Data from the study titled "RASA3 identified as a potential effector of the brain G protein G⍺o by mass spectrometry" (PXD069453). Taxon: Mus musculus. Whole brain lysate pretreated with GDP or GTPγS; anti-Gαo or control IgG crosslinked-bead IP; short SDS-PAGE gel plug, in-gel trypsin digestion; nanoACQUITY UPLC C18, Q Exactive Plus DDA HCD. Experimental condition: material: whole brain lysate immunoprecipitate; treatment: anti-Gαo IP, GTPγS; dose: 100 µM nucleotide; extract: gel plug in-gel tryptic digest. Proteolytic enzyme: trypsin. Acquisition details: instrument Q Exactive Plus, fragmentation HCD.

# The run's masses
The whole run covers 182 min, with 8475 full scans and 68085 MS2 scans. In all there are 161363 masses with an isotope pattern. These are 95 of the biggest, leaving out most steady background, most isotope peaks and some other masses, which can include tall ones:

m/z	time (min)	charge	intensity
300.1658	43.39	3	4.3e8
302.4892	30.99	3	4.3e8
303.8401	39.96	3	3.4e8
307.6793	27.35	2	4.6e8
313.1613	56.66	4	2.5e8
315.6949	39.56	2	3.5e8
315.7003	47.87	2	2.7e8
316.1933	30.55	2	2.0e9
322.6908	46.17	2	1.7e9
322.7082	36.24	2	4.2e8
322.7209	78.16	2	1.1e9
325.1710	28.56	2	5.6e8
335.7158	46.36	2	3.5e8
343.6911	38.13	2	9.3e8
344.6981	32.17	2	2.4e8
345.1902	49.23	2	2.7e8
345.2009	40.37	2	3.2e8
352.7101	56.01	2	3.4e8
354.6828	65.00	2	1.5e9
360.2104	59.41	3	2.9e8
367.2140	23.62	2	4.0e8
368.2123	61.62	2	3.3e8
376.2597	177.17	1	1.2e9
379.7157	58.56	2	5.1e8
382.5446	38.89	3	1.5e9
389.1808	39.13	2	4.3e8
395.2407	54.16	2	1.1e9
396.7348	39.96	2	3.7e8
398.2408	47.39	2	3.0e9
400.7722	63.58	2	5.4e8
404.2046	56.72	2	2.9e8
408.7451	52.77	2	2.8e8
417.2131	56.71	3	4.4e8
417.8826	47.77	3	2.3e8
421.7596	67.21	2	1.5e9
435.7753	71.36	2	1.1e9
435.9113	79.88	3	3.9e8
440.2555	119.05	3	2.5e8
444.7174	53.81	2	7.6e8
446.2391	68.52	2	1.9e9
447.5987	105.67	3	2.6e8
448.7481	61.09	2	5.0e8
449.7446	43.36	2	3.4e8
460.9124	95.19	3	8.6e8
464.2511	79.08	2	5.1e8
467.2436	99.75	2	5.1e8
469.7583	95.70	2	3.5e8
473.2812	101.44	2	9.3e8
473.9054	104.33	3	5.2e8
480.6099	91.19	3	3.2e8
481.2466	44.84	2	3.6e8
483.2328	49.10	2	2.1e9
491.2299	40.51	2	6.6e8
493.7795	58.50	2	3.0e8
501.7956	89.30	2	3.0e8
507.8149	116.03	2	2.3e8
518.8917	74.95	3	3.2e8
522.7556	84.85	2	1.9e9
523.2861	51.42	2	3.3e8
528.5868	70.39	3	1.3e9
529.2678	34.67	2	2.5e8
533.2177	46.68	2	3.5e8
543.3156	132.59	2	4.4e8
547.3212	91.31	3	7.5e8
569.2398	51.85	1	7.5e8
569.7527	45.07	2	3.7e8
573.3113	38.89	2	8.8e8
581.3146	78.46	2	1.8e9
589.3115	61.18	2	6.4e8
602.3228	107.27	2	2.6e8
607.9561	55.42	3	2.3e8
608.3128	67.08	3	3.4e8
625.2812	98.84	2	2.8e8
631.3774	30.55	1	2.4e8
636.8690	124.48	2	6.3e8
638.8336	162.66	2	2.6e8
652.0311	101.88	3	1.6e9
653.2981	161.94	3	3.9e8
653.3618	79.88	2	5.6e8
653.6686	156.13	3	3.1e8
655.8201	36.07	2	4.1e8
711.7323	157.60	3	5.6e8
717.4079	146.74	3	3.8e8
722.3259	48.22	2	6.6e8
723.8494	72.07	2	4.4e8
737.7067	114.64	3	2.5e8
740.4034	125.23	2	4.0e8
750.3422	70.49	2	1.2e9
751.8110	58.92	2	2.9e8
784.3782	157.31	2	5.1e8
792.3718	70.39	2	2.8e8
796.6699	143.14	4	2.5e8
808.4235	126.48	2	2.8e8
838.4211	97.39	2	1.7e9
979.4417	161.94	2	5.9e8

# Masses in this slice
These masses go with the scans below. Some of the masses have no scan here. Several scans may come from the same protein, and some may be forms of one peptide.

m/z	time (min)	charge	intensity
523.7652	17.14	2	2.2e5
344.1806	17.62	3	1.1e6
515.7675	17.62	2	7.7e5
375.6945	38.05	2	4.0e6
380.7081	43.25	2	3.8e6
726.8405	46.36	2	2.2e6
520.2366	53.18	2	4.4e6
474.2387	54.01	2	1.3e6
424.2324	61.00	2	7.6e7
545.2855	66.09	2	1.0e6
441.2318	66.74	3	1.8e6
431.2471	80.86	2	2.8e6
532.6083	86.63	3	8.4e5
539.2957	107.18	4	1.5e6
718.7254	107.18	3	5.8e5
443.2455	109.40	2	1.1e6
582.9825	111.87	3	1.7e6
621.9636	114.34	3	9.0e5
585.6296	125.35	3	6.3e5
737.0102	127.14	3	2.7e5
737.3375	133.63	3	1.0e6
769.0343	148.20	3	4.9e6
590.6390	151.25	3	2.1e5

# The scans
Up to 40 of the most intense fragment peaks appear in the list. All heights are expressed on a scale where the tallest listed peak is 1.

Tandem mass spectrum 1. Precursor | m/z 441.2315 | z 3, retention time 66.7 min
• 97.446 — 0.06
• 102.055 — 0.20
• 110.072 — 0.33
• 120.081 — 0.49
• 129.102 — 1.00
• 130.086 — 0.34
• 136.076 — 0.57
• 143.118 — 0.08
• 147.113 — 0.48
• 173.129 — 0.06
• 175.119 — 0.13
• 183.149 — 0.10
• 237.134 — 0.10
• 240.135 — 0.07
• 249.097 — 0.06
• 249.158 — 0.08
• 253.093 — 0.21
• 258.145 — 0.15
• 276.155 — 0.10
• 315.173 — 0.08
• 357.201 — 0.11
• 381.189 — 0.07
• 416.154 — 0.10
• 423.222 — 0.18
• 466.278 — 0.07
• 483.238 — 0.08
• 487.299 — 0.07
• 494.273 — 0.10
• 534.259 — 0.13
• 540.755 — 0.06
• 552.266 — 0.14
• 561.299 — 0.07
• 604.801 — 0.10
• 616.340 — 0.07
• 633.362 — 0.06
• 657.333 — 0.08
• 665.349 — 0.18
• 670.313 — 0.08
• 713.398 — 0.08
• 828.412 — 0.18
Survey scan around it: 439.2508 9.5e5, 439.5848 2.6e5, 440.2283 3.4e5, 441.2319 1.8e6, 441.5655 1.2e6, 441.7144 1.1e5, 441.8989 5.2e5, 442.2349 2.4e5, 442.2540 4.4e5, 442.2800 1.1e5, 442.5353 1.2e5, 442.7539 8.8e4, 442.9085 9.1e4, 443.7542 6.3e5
Peaks accounted for: y1 +K = 147.11, y2 +E = 276.16, y3 +F = 423.22, y4 +E = 552.27, y5 +L = 665.35, y6 +Y = 828.41, y7(2+) +H = 483.24, y8(2+) +D = 540.76, y9(2+) +K = 604.80, b4 = 494.27, b5 +Y = 657.33, y1-18 = 129.10, y1-17 = 130.09, y2-18 = 258.15, y4-18 = 534.26, a4 = 466.28, internal-DH = 253.09, internal-KDH = 381.19, internal-DHY = 416.15, imm. E = 102.06, imm. H = 110.07, imm. F = 120.08, imm. Y = 136.08
Interpretation: LKDHYLEFEK
Assignment confidence: 0.99
Source protein: PH and SEC7 domain-containing protein 3 (Psd3, Q2PFD7)

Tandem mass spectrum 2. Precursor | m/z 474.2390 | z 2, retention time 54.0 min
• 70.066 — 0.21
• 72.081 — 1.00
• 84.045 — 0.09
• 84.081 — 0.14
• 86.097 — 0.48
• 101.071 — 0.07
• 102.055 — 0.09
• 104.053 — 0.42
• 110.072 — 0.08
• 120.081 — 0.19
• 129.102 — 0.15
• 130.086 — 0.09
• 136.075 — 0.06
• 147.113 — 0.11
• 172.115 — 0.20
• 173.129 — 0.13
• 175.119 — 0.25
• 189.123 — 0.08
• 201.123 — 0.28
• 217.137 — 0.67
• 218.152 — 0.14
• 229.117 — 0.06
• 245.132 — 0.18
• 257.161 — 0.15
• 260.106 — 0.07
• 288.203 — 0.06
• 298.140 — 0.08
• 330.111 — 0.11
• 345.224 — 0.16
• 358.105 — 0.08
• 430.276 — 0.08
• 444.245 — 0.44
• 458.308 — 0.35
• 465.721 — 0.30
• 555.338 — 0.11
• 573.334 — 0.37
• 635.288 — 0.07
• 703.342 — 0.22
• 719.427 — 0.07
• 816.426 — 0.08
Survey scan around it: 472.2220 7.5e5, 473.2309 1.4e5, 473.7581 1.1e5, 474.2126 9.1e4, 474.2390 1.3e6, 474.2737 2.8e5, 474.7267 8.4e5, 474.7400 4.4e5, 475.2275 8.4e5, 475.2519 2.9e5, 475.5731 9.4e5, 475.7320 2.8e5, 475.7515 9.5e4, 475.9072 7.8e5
Peaks accounted for: y1 +K = 147.11, y2 +A = 218.15, y4 +PE = 444.25, y6 +MQ = 703.34, y7 +L = 816.43, b2 +ML = 245.13, y1-18 = 129.10, y1-17 = 130.09, y2-17 = 201.12, a2 = 217.14, p-17(2+) = 465.72, internal-MQ = 260.11, internal-PEA = 298.14, imm. P = 70.07, imm. E-18 = 84.05, imm. K-17 = 84.08, imm. L/I = 86.10, imm. Q = 101.07, imm. E = 102.06, imm. M = 104.05
Interpretation: MLMQPEAK
Assignment confidence: 0.99
Source protein: LanC-like protein 2 (Lancl2, Q9JJK2)

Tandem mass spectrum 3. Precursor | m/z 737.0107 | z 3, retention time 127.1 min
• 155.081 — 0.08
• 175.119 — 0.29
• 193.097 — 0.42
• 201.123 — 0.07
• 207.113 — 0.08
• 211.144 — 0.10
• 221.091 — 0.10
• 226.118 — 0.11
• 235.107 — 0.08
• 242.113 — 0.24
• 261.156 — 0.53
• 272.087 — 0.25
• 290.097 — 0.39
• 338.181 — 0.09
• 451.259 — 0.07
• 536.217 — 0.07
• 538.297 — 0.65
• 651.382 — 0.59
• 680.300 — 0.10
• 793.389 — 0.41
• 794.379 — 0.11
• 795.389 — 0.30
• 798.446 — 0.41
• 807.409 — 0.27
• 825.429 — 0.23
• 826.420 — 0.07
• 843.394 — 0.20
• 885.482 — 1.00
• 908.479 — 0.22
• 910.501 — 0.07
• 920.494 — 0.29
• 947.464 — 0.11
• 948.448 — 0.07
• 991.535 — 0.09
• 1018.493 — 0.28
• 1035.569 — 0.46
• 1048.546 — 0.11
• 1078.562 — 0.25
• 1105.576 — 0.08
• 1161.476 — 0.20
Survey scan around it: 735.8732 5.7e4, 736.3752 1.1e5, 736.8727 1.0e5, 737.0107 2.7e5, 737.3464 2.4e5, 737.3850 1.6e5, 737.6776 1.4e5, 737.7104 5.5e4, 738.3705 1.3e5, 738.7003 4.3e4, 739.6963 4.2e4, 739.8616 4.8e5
Peaks accounted for: y1 +R = 175.12, y2 +Y = 338.18, y4 +SL = 538.30, y5 +L = 651.38, y6 +F = 798.45, y7 +S = 885.48, y8 +Y = 1048.55, y9 +G = 1105.58, b2 +GY = 221.09, b12 = 1161.48, a2 = 193.10, internal-LS = 201.12, internal-SF-28 = 207.11, internal-SF = 235.11
Interpretation: GYGIC(cam)HGTSGNGYSFLSLYR
Assignment confidence: 0.99
Source protein: LanC-like protein 2 (Lancl2, Q9JJK2)

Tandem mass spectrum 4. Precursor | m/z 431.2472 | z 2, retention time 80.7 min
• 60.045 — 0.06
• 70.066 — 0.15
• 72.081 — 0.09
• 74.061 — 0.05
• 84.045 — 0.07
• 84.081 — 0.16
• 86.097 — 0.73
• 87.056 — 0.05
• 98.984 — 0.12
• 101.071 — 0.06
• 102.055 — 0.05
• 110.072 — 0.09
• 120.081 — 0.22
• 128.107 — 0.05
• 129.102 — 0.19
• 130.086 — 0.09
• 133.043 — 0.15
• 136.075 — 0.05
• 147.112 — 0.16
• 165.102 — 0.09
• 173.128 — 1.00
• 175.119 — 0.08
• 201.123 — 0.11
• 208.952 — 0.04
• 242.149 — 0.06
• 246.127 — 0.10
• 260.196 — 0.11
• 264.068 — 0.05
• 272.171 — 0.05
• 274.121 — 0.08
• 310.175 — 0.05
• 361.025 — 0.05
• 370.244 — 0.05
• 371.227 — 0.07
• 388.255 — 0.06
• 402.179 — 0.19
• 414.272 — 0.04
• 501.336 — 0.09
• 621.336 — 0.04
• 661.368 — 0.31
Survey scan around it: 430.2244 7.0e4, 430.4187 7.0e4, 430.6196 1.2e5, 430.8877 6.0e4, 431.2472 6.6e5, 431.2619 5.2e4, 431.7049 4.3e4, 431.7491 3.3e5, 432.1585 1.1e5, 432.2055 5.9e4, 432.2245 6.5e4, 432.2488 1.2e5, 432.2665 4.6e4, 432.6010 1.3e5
Peaks accounted for: y1 +K = 147.11, y2 +I = 260.20, y3 +Q = 388.26, y4 +I = 501.34, y5 +C(cam) = 661.37, b2 +SL = 201.12, y1-18 = 129.10, y1-17 = 130.09, y3-18 = 370.24, y3-17 = 371.23, a1 = 60.05, a2 = 173.13, internal-IQ = 242.15, internal-LC(cam)-28 = 246.13, internal-LC(cam) = 274.12, internal-C(cam)IQ = 402.18, imm. Q-17 = 84.05, imm. K-17 = 84.08, imm. L/I = 86.10, imm. Q = 101.07, imm. C(cam) = 133.04
Interpretation: SLC(cam)IQIK
Assignment confidence: 0.99
Source protein: Unconventional myosin-XVIIIa (Myo18a, Q9JMH9)

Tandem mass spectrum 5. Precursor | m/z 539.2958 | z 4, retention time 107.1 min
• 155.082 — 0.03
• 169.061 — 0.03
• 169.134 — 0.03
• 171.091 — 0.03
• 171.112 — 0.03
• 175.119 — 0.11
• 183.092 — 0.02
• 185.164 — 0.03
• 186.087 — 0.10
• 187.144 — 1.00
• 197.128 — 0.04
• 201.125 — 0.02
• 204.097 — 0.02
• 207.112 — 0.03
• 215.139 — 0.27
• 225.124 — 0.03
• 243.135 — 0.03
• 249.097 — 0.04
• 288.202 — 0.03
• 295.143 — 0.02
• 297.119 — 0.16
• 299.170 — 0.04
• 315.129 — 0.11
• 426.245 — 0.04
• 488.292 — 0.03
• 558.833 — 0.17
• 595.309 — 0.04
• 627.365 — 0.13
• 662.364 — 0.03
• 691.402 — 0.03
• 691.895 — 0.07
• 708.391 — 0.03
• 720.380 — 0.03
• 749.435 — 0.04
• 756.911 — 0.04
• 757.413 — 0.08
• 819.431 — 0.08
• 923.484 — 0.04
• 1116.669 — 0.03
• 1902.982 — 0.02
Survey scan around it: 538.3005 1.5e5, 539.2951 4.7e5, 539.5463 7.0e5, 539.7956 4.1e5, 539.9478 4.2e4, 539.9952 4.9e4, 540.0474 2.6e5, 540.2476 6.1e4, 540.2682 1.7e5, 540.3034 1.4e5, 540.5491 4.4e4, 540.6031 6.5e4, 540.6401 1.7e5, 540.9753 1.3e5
Peaks accounted for: y1 +R = 175.12, y4 +PGP = 426.25, y11 = 1116.67, y11(2+) = 558.83, y12(2+) +H = 627.37, y13(2+) +Q = 691.40, y14(2+) +M = 756.91, b2 +TL = 215.14, y6-17 = 662.36, b2-18 = 197.13, a2 = 187.14, internal-PG = 155.08, internal-GL = 171.11, internal-GQ = 186.09, internal-LE-18 = 225.12, internal-LE = 243.14, internal-EGQ-18 = 297.12, internal-GQL = 299.17, internal-EGQ = 315.13
Interpretation: TLEGQLMQHPGLGIPRPGPR
Assignment confidence: 0.90
Source protein: Unconventional myosin-XVIIIa (Myo18a, Q9JMH9)

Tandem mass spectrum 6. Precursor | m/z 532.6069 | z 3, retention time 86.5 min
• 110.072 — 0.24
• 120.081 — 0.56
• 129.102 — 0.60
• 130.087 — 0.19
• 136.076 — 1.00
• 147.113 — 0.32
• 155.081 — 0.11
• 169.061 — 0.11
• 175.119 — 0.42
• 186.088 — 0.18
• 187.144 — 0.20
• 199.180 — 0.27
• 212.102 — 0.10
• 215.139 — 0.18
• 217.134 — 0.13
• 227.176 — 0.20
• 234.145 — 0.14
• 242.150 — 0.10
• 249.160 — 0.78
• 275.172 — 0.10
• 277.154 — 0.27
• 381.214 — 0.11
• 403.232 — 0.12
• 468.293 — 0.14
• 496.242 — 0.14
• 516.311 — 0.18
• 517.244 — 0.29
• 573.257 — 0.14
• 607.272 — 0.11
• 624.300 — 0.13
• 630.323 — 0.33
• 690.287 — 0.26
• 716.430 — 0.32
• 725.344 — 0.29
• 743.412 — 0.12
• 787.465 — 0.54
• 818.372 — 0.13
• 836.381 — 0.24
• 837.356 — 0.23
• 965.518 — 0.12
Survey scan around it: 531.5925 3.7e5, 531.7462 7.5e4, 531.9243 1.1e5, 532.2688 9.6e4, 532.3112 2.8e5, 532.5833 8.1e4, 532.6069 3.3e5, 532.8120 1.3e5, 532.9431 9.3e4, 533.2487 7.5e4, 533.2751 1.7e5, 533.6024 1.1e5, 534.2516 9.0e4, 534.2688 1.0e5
Peaks accounted for: y1 +K = 147.11, y2 +S = 234.15, y3 +F = 381.21, y4 +D = 496.24, y5 +Q = 624.30, y6 +T = 725.34, b4 = 517.24, b5 +L = 630.32, b6 +L = 743.41, y1-18 = 129.10, y1-17 = 130.09, y5-17 = 607.27, y7-17 = 836.38, b3-17(2+) = 186.09, imm. F = 120.08
Interpretation: KMQELLQTQDFSK
Assignment confidence: 0.99
Source protein: EH domain-containing protein 1 (Ehd1, Q9WVK4)

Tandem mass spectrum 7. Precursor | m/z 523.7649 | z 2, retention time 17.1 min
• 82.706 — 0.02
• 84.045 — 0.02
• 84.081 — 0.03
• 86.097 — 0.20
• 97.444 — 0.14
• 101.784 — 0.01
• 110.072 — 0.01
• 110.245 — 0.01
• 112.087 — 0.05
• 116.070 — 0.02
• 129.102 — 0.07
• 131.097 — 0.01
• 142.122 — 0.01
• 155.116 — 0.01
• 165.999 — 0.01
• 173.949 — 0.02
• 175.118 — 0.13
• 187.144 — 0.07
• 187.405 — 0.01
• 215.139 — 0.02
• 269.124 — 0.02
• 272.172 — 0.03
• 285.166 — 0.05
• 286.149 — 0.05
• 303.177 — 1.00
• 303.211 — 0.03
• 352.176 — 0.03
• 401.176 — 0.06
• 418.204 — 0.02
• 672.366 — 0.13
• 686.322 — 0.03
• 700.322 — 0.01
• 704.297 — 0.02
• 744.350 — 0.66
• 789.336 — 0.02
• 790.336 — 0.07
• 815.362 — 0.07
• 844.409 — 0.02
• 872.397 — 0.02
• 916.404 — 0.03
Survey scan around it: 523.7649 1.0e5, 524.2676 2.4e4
Peaks accounted for: y1 +R = 175.12, y2 +Q = 303.18, y3 +D = 418.20, y5(2+) +ER = 352.18, b2 +LT = 215.14, b6 = 744.35, y2-18 = 285.17, y2-17 = 286.15, y3-17 = 401.18, y5-17 = 686.32, y6-17 = 815.36, y7-17 = 916.40, a2 = 187.14, imm. E-18 = 84.05, imm. L/I = 86.10, imm. R-17 = 112.09
Interpretation: LTEERDQR
Assignment confidence: 0.95
Source protein: Unconventional myosin-XVIIIa (Myo18a, Q9JMH9)

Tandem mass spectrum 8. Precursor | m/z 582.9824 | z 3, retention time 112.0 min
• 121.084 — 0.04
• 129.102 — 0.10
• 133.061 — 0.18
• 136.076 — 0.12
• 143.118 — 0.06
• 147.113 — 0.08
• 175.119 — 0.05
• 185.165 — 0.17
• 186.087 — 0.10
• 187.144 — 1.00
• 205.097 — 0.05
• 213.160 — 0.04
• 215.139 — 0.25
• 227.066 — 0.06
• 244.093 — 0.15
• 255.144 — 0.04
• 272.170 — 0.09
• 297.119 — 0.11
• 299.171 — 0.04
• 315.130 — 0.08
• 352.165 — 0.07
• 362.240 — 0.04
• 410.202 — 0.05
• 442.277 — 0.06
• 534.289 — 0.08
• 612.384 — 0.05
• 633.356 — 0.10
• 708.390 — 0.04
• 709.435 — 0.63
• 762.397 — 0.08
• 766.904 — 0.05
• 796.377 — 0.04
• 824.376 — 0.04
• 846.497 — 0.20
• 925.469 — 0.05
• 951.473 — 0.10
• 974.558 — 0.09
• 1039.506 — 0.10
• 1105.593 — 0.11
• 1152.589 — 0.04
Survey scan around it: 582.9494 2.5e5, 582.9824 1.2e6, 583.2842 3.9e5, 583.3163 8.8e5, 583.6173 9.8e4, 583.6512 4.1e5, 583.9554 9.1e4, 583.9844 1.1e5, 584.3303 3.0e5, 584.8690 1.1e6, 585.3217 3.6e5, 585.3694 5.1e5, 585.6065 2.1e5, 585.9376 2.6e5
Against scan 5, the neutral mass is about 407.23 Da lighter. Recurring here: that scan's b2 and y1. Shifted by that mass: scan 5's y11 to 709.44 (y7 here).
Peaks accounted for: y1 +R = 175.12, y2 +P = 272.17, y4 +GI = 442.28, y6 +GL = 612.38, y7 +P = 709.44, y8 +H = 846.50, y9 +Q = 974.56, y10 +M = 1105.59, y14(2+) = 766.90, b2 +TL = 215.14, y2-17 = 255.14, a2 = 187.14, internal-GQ = 186.09, internal-EGQ-18 = 297.12, internal-GQL = 299.17, internal-EGQ = 315.13
Interpretation: TLEGQLMQHPGLGIPR
Assignment confidence: 0.99
Source protein: Unconventional myosin-XVIIIa (Myo18a, Q9JMH9)

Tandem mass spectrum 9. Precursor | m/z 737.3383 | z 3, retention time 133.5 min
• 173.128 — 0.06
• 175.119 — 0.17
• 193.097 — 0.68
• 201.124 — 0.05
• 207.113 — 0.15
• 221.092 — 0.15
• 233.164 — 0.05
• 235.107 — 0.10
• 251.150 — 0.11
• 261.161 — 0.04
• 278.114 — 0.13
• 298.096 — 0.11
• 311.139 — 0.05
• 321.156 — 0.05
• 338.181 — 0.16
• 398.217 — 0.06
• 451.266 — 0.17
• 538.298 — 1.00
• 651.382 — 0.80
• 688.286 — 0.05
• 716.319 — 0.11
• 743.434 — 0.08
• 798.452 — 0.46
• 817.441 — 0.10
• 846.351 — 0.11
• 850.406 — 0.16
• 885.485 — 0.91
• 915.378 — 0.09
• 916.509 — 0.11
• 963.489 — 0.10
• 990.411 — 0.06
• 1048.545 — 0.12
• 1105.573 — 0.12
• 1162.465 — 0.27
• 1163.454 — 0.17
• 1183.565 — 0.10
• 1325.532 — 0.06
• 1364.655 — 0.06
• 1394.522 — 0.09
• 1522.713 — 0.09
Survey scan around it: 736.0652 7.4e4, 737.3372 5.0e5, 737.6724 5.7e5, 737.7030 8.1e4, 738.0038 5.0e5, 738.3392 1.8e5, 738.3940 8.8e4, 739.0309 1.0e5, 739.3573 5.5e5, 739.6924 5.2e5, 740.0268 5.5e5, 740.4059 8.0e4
Relative to scan 3, the neutral mass is about 0.98 Da heavier. Recurring here: scan 3's y1, y2, y4, y5, y6, y7, y8 and y9. Shifted by that mass: scan 3's b12 to 1162.47.
Peaks accounted for: y1 +R = 175.12, y2 +Y = 338.18, y3 +L = 451.27, y4 +S = 538.30, y5 +L = 651.38, y6 +F = 798.45, y7 +S = 885.49, y8 +Y = 1048.55, y9 +G = 1105.57, y12 +SGN(deam) = 1364.66, y14 +GT = 1522.71, b2 +GY = 221.09, b3 +G = 278.11, b6 +IC(cam)H = 688.29, b8 +GT = 846.35, b10 +SG = 990.41, b12 +N(deam)G = 1162.47, b13 +Y = 1325.53, y2-17 = 321.16, b9-18 = 915.38, a2 = 193.10, internal-LS-28 = 173.13, internal-LS = 201.12, internal-SF-28 = 207.11, internal-FL-28 = 233.16, internal-SF = 235.11, internal-FL = 261.16, internal-C(cam)H = 298.10
Interpretation: GYGIC(cam)HGTSGN(deam)GYSFLSLYR
Assignment confidence: 0.98
Source protein: LanC-like protein 2 (Lancl2, Q9JJK2)

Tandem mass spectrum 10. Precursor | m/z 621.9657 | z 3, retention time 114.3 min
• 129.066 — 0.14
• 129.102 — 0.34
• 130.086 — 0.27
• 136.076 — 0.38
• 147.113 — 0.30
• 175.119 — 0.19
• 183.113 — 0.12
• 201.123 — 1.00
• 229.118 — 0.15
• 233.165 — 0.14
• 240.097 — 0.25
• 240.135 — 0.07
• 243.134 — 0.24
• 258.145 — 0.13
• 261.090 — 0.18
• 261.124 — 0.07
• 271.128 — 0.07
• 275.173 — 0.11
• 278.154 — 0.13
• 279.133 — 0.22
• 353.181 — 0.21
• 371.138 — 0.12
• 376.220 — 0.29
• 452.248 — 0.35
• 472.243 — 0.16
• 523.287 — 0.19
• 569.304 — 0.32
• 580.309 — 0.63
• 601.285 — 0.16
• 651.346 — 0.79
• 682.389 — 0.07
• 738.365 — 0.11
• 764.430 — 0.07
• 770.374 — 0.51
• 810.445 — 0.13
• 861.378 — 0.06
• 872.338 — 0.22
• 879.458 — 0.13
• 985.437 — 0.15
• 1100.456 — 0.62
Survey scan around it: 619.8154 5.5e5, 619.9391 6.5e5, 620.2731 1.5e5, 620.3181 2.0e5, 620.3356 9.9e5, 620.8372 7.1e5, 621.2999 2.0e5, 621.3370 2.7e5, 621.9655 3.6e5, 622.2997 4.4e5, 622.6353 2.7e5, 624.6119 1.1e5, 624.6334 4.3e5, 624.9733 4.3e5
Peaks accounted for: y1 +K = 147.11, y2 +Q = 275.17, y3 +T = 376.22, y4 +F = 523.29, y5 +G = 580.31, y6 +A = 651.35, y7 +I = 764.43, y8 +D = 879.46, b2 +(pyro)-QQ = 240.10, b3 +M = 371.14, b7 = 872.34, b8 +L = 985.44, b9 +D = 1100.46, y1-18 = 129.10, y1-17 = 130.09, y2-17 = 258.15, y13-18(2+) = 738.37, internal-AG = 129.07, internal-DL-28 = 201.12, internal-DL = 229.12, internal-ME = 261.09, internal-KDLD = 472.24
Interpretation: (pyro)-QQMEEKDLDIAGFTQK
Assignment confidence: 0.99
Source protein: Unconventional myosin-XVIIIa (Myo18a, Q9JMH9)

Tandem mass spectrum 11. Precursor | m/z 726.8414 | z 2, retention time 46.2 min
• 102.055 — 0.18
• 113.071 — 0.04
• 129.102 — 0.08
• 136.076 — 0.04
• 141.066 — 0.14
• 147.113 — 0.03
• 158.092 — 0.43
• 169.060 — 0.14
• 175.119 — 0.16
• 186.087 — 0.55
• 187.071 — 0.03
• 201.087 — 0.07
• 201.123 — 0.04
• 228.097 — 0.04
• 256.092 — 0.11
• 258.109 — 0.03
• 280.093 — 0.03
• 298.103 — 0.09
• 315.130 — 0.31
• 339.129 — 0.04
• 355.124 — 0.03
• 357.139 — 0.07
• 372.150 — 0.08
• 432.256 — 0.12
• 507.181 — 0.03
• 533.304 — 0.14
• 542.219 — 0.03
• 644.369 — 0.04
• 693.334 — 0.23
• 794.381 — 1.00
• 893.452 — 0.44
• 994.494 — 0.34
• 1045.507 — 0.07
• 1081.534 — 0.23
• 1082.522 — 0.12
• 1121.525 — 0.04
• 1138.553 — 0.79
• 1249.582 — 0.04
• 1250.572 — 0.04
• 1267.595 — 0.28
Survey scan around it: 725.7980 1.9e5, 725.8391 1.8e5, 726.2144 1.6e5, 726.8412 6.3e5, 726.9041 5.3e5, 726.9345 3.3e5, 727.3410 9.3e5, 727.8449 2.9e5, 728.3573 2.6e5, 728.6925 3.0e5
Peaks accounted for: y1 +R = 175.12, y4 +GSI = 432.26, y5 +T = 533.30, y6 +C(cam) = 693.33, y7 +T = 794.38, y8 +V = 893.45, y9 +T = 994.49, y10 +S = 1081.53, y11 +G = 1138.55, y12 +E = 1267.60, b2 +NA = 186.09, b3 +E = 315.13, b4 +G = 372.15, y11-17 = 1121.53, y12-18 = 1249.58, y12-17 = 1250.57, b2-17 = 169.06, b3-17 = 298.10, b4-17 = 355.12, b6-18 = 542.22, a2 = 158.09, internal-EG = 187.07, internal-AE = 201.09, internal-TV = 201.12, internal-AEG = 258.11, imm. E = 102.06
Interpretation: NAEGSTVTC(cam)TGSIR
Assignment confidence: 0.99
Source protein: Phospholipid phosphatase-related protein type 4 (Plppr4, Q7TME0)

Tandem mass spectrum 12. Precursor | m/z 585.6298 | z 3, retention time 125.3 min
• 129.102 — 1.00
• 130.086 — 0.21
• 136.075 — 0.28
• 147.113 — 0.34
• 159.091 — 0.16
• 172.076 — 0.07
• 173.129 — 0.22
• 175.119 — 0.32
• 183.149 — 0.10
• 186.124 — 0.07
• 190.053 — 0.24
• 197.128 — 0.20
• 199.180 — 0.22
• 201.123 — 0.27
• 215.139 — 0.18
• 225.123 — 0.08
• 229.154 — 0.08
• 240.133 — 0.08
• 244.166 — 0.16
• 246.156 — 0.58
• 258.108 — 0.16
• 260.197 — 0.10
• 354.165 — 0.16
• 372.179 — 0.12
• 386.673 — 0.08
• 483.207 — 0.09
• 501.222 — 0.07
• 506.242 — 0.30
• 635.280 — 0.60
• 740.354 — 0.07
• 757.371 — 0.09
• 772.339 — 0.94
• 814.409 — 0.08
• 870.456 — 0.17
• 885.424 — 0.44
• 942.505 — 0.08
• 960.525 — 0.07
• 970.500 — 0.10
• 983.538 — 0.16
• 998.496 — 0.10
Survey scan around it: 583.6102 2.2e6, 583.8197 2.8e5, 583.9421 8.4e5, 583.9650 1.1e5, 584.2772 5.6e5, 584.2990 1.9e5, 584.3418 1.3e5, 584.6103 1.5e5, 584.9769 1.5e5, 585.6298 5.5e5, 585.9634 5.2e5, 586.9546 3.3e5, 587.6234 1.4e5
Peaks accounted for: y1 +R = 175.12, y2 +A = 246.16, y4 +ME = 506.24, y5 +E = 635.28, y6 +H = 772.34, y6(2+) = 386.67, y7 +L = 885.42, y8 +I = 998.50, b6 = 757.37, b7 +I = 870.46, b8 +L = 983.54, b2-17 = 240.13, internal-QE = 258.11, internal-ELE-18 = 354.17, internal-ELE = 372.18, internal-ELEE = 501.22
Interpretation: KQELEEILHEMEAR
Assignment confidence: 0.99
Source protein: Myosin-11 (Myh11, O08638)

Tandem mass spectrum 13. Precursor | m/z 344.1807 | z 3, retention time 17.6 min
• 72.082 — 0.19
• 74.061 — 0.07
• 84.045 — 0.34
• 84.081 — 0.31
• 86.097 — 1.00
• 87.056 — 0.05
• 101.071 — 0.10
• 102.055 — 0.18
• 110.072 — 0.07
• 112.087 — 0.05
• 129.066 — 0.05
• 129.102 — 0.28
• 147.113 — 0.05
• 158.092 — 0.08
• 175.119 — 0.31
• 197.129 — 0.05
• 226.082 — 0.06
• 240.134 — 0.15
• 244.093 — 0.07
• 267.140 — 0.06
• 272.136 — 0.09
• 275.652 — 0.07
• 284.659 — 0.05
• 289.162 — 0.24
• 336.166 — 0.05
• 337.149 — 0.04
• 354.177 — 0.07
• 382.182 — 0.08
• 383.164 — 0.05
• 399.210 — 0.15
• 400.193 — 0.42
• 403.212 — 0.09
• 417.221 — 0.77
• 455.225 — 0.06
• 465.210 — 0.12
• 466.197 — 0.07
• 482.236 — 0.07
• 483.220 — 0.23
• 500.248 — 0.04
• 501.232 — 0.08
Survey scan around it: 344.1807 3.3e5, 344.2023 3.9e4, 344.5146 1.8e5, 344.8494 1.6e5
Peaks accounted for: y1 +R = 175.12, y2 +N = 289.16, y3 +Q = 417.22, b4 = 501.23, y1-17 = 158.09, y2-17 = 272.14, y3-18 = 399.21, y3-17 = 400.19, b2-18 = 240.13, b3-18 = 354.18, b4-18 = 483.22, a1 = 102.06, internal-NE-18 = 226.08, internal-NE = 244.09, imm. E-18 = 84.05, imm. K-17 = 84.08, imm. L/I = 86.10, imm. N = 87.06, imm. Q = 101.07, imm. R-17 = 112.09
Interpretation: EKNEIQNR
Assignment confidence: 0.99
Source protein: Unconventional myosin-XVIIIa (Myo18a, Q9JMH9)

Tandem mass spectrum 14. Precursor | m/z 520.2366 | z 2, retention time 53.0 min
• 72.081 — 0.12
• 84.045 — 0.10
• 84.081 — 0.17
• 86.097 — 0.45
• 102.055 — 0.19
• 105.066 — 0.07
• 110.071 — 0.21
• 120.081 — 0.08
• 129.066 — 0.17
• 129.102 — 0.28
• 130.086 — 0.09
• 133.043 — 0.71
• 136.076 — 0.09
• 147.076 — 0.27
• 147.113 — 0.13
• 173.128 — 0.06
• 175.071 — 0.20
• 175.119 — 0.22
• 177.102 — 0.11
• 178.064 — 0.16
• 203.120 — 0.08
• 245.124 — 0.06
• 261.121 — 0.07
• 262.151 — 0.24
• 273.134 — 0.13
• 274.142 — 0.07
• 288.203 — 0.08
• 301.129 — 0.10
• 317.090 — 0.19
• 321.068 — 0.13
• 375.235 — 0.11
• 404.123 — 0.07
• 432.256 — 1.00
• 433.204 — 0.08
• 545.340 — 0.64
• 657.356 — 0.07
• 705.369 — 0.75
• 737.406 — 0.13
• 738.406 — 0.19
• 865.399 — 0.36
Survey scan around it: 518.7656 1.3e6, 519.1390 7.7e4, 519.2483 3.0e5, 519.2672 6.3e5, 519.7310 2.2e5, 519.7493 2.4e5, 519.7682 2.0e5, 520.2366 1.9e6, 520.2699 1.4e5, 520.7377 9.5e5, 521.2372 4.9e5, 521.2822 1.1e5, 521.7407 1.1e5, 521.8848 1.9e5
Peaks accounted for: y1 +R = 175.12, y2 +S = 262.15, y3 +L = 375.24, y4 +G = 432.26, y5 +L = 545.34, y6 +C(cam) = 705.37, y7 +C(cam) = 865.40, y7(2+) = 433.20, b2 +SS = 175.07, y2-17 = 245.12, b3-18 = 317.09, a2 = 147.08, internal-C(cam)C(cam) = 321.07, imm. L/I = 86.10, imm. C(cam) = 133.04
Interpretation: SSC(cam)C(cam)LGLSR
Assignment confidence: 0.99
Source protein: Unconventional myosin-XVIIIa (Myo18a, Q9JMH9)

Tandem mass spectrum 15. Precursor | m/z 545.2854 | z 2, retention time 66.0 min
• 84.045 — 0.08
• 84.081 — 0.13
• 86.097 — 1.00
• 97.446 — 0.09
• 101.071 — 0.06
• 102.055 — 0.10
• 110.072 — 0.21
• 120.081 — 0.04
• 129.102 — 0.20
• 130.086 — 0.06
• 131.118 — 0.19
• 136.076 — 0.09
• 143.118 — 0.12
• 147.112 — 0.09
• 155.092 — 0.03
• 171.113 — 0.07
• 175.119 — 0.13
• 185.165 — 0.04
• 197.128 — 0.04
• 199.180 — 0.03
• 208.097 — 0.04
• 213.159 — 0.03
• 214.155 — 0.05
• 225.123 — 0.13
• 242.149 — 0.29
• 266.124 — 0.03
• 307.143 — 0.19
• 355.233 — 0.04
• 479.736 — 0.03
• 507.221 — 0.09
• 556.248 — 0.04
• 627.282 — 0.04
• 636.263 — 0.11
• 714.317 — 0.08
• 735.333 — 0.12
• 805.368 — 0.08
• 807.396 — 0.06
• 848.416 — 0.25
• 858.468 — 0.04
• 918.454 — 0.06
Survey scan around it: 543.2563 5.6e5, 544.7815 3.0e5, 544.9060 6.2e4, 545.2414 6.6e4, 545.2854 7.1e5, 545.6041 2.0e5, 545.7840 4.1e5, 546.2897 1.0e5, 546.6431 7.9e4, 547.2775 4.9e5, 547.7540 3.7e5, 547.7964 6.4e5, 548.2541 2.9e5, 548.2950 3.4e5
Peaks accounted for: y1 +K = 147.11, y2 +C(cam) = 307.14, y4 +AE = 507.22, y5 +E = 636.26, y6 +V = 735.33, y7 +L = 848.42, b2 +LQ = 242.15, b3 +L = 355.23, y1-18 = 129.10, y1-17 = 130.09, y8-18(2+) = 479.74, b2-17 = 225.12, a2 = 214.16, internal-LV-28 = 185.17, internal-LV = 213.16, imm. E-18 = 84.05, imm. K-17 = 84.08, imm. L/I = 86.10, imm. Q = 101.07, imm. E = 102.06
Interpretation: LQLVEAEC(cam)K
Assignment confidence: 0.99
Source protein: Rab GTPase-activating protein 1 (Rabgap1, A2AWA9)

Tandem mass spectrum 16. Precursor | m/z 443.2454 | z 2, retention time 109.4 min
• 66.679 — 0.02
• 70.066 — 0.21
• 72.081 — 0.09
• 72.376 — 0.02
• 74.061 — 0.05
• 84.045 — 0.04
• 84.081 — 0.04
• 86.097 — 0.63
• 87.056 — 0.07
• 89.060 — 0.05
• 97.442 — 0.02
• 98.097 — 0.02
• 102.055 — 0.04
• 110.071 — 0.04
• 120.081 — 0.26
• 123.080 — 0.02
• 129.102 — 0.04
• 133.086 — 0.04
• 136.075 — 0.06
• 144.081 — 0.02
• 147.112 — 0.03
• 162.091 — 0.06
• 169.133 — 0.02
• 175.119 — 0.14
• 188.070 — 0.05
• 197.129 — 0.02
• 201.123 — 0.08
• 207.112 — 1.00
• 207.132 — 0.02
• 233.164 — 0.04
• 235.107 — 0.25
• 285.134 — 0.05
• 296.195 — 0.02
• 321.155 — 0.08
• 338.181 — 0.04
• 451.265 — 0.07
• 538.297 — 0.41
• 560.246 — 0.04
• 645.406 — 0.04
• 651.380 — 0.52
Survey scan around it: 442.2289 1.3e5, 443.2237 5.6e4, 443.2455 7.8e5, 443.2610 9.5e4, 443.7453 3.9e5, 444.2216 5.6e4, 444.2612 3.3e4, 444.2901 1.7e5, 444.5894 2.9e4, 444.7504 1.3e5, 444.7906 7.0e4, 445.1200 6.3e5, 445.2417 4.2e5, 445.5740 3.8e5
Relative to scan 3, the neutral mass is about 1323.53 Da lighter. Shared peaks include that scan's y1, y2, y4 and y5.
Peaks accounted for: y1 +R = 175.12, y2 +Y = 338.18, y3 +L = 451.27, y4 +S = 538.30, y5 +L = 651.38, b2 +SF = 235.11, y2-17 = 321.16, a2 = 207.11, internal-LS = 201.12, imm. L/I = 86.10, imm. F = 120.08, imm. Y = 136.08
Interpretation: SFLSLYR
Assignment confidence: 0.99
Source protein: LanC-like protein 2 (Lancl2, Q9JJK2)

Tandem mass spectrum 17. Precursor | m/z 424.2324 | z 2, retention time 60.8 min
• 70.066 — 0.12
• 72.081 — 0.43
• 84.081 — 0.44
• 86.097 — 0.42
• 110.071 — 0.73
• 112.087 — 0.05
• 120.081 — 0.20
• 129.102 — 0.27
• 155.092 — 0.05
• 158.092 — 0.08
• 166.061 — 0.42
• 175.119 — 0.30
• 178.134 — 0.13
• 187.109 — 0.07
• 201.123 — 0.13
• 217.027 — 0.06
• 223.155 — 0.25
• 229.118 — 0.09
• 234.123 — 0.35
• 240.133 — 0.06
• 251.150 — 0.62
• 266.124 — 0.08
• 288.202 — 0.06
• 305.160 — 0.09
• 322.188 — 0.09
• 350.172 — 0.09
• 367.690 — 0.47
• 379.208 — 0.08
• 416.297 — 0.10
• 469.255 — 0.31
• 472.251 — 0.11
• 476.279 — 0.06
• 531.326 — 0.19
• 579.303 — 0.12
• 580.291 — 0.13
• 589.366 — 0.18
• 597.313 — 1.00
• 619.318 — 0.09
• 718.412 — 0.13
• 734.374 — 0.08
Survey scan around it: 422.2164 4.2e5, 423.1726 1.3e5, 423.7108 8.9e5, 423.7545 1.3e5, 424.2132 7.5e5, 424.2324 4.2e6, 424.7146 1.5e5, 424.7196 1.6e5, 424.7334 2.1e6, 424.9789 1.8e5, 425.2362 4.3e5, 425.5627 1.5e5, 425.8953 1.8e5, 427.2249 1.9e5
Peaks accounted for: -
Interpretation: unassigned

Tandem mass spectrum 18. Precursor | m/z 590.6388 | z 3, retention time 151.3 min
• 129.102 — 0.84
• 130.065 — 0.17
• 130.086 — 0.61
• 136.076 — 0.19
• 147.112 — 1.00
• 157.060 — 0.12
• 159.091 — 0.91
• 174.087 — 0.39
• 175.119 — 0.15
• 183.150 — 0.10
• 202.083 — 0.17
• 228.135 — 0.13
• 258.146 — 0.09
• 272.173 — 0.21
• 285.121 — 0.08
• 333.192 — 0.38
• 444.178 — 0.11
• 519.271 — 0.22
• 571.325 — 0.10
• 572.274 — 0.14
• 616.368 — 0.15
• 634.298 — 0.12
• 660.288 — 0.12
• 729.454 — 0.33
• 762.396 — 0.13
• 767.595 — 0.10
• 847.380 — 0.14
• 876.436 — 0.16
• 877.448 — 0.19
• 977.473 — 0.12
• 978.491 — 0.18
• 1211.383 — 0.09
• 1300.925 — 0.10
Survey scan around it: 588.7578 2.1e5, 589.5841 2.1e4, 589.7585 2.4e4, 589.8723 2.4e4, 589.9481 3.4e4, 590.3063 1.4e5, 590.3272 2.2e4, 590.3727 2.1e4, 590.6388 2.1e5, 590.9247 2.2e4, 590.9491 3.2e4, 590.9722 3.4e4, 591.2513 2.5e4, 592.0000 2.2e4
Peaks accounted for: -
Interpretation: no peptide assigned

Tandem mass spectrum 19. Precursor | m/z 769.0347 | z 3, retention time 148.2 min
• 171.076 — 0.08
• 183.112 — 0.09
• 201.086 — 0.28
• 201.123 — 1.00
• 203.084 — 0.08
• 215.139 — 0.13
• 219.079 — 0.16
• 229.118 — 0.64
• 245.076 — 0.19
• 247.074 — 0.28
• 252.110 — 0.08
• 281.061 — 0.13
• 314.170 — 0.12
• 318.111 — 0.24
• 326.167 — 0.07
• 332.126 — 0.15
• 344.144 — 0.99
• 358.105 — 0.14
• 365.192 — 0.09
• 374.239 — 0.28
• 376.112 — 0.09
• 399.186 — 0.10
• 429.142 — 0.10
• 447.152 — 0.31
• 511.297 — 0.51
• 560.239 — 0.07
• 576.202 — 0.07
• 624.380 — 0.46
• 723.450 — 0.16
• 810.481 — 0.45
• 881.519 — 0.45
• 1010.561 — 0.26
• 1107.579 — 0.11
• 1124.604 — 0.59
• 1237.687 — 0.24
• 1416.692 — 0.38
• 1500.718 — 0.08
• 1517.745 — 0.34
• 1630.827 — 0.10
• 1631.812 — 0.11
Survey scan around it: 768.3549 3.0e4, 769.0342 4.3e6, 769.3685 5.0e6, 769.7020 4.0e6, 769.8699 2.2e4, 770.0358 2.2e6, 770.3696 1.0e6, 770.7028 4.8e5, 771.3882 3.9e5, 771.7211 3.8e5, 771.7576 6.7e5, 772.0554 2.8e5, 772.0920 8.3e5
Peaks accounted for: y12 = 1416.69, y13 +T = 1517.75, y14 +L = 1630.83, b2 +VE = 229.12, b3 +D = 344.14, y13-17 = 1500.72, a2 = 201.12, internal-AEL = 314.17, internal-DMA = 318.11, internal-MAE = 332.13, internal-LHN = 365.19, internal-EDMA = 447.15
Interpretation: VEDMAELTC(triox)LNEASVLHNLR
Assignment confidence: 0.30
Runners-up: anything else, 0.70
Source protein: Myosin-11 (Myh11, O08638), if the peptide is right

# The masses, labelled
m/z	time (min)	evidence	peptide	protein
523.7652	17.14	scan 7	LTEERDQR	Myo18a
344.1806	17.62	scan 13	EKNEIQNR	Myo18a
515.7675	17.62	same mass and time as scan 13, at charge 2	EKNEIQNR	Myo18a
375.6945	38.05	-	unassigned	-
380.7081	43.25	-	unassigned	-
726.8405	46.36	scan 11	NAEGSTVTC(cam)TGSIR	Plppr4
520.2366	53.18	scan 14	SSC(cam)C(cam)LGLSR	Myo18a
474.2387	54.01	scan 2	MLMQPEAK	Lancl2
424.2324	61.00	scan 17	unassigned	-
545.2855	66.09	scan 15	LQLVEAEC(cam)K	Rabgap1
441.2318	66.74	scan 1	LKDHYLEFEK	Psd3
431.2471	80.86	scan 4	SLC(cam)IQIK	Myo18a
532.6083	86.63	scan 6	KMQELLQTQDFSK	Ehd1
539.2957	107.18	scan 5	TLEGQLMQHPGLGIPRPGPR	Myo18a
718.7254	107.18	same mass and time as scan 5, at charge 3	TLEGQLMQHPGLGIPRPGPR	Myo18a
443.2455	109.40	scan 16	SFLSLYR	Lancl2
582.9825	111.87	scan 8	TLEGQLMQHPGLGIPR	Myo18a
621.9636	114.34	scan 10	(pyro)-QQMEEKDLDIAGFTQK	Myo18a
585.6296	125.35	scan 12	KQELEEILHEMEAR	Myh11
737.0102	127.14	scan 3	GYGIC(cam)HGTSGNGYSFLSLYR	Lancl2
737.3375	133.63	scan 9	GYGIC(cam)HGTSGN(deam)GYSFLSLYR	Lancl2
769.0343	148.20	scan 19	VEDMAELTC(triox)LNEASVLHNLR (only a guess)	Myh11, if the peptide is right
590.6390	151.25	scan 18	unassigned	-

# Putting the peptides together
- Scans 2, 3, 9 and 16: 3 peptides of LanC-like protein 2 (Lancl2, Q9JJK2). These scans cover residues 272-279 and 363-382 of its 450 residues.
- Scans 4, 5, 7, 8, 10, 13 and 14: 7 peptides of Unconventional myosin-XVIIIa (Myo18a, Q9JMH9). These scans cover residues 171-190, 1016-1022, 1157-1165, 1496-1511, 1736-1743 and 1851-1858 of its 2050 residues.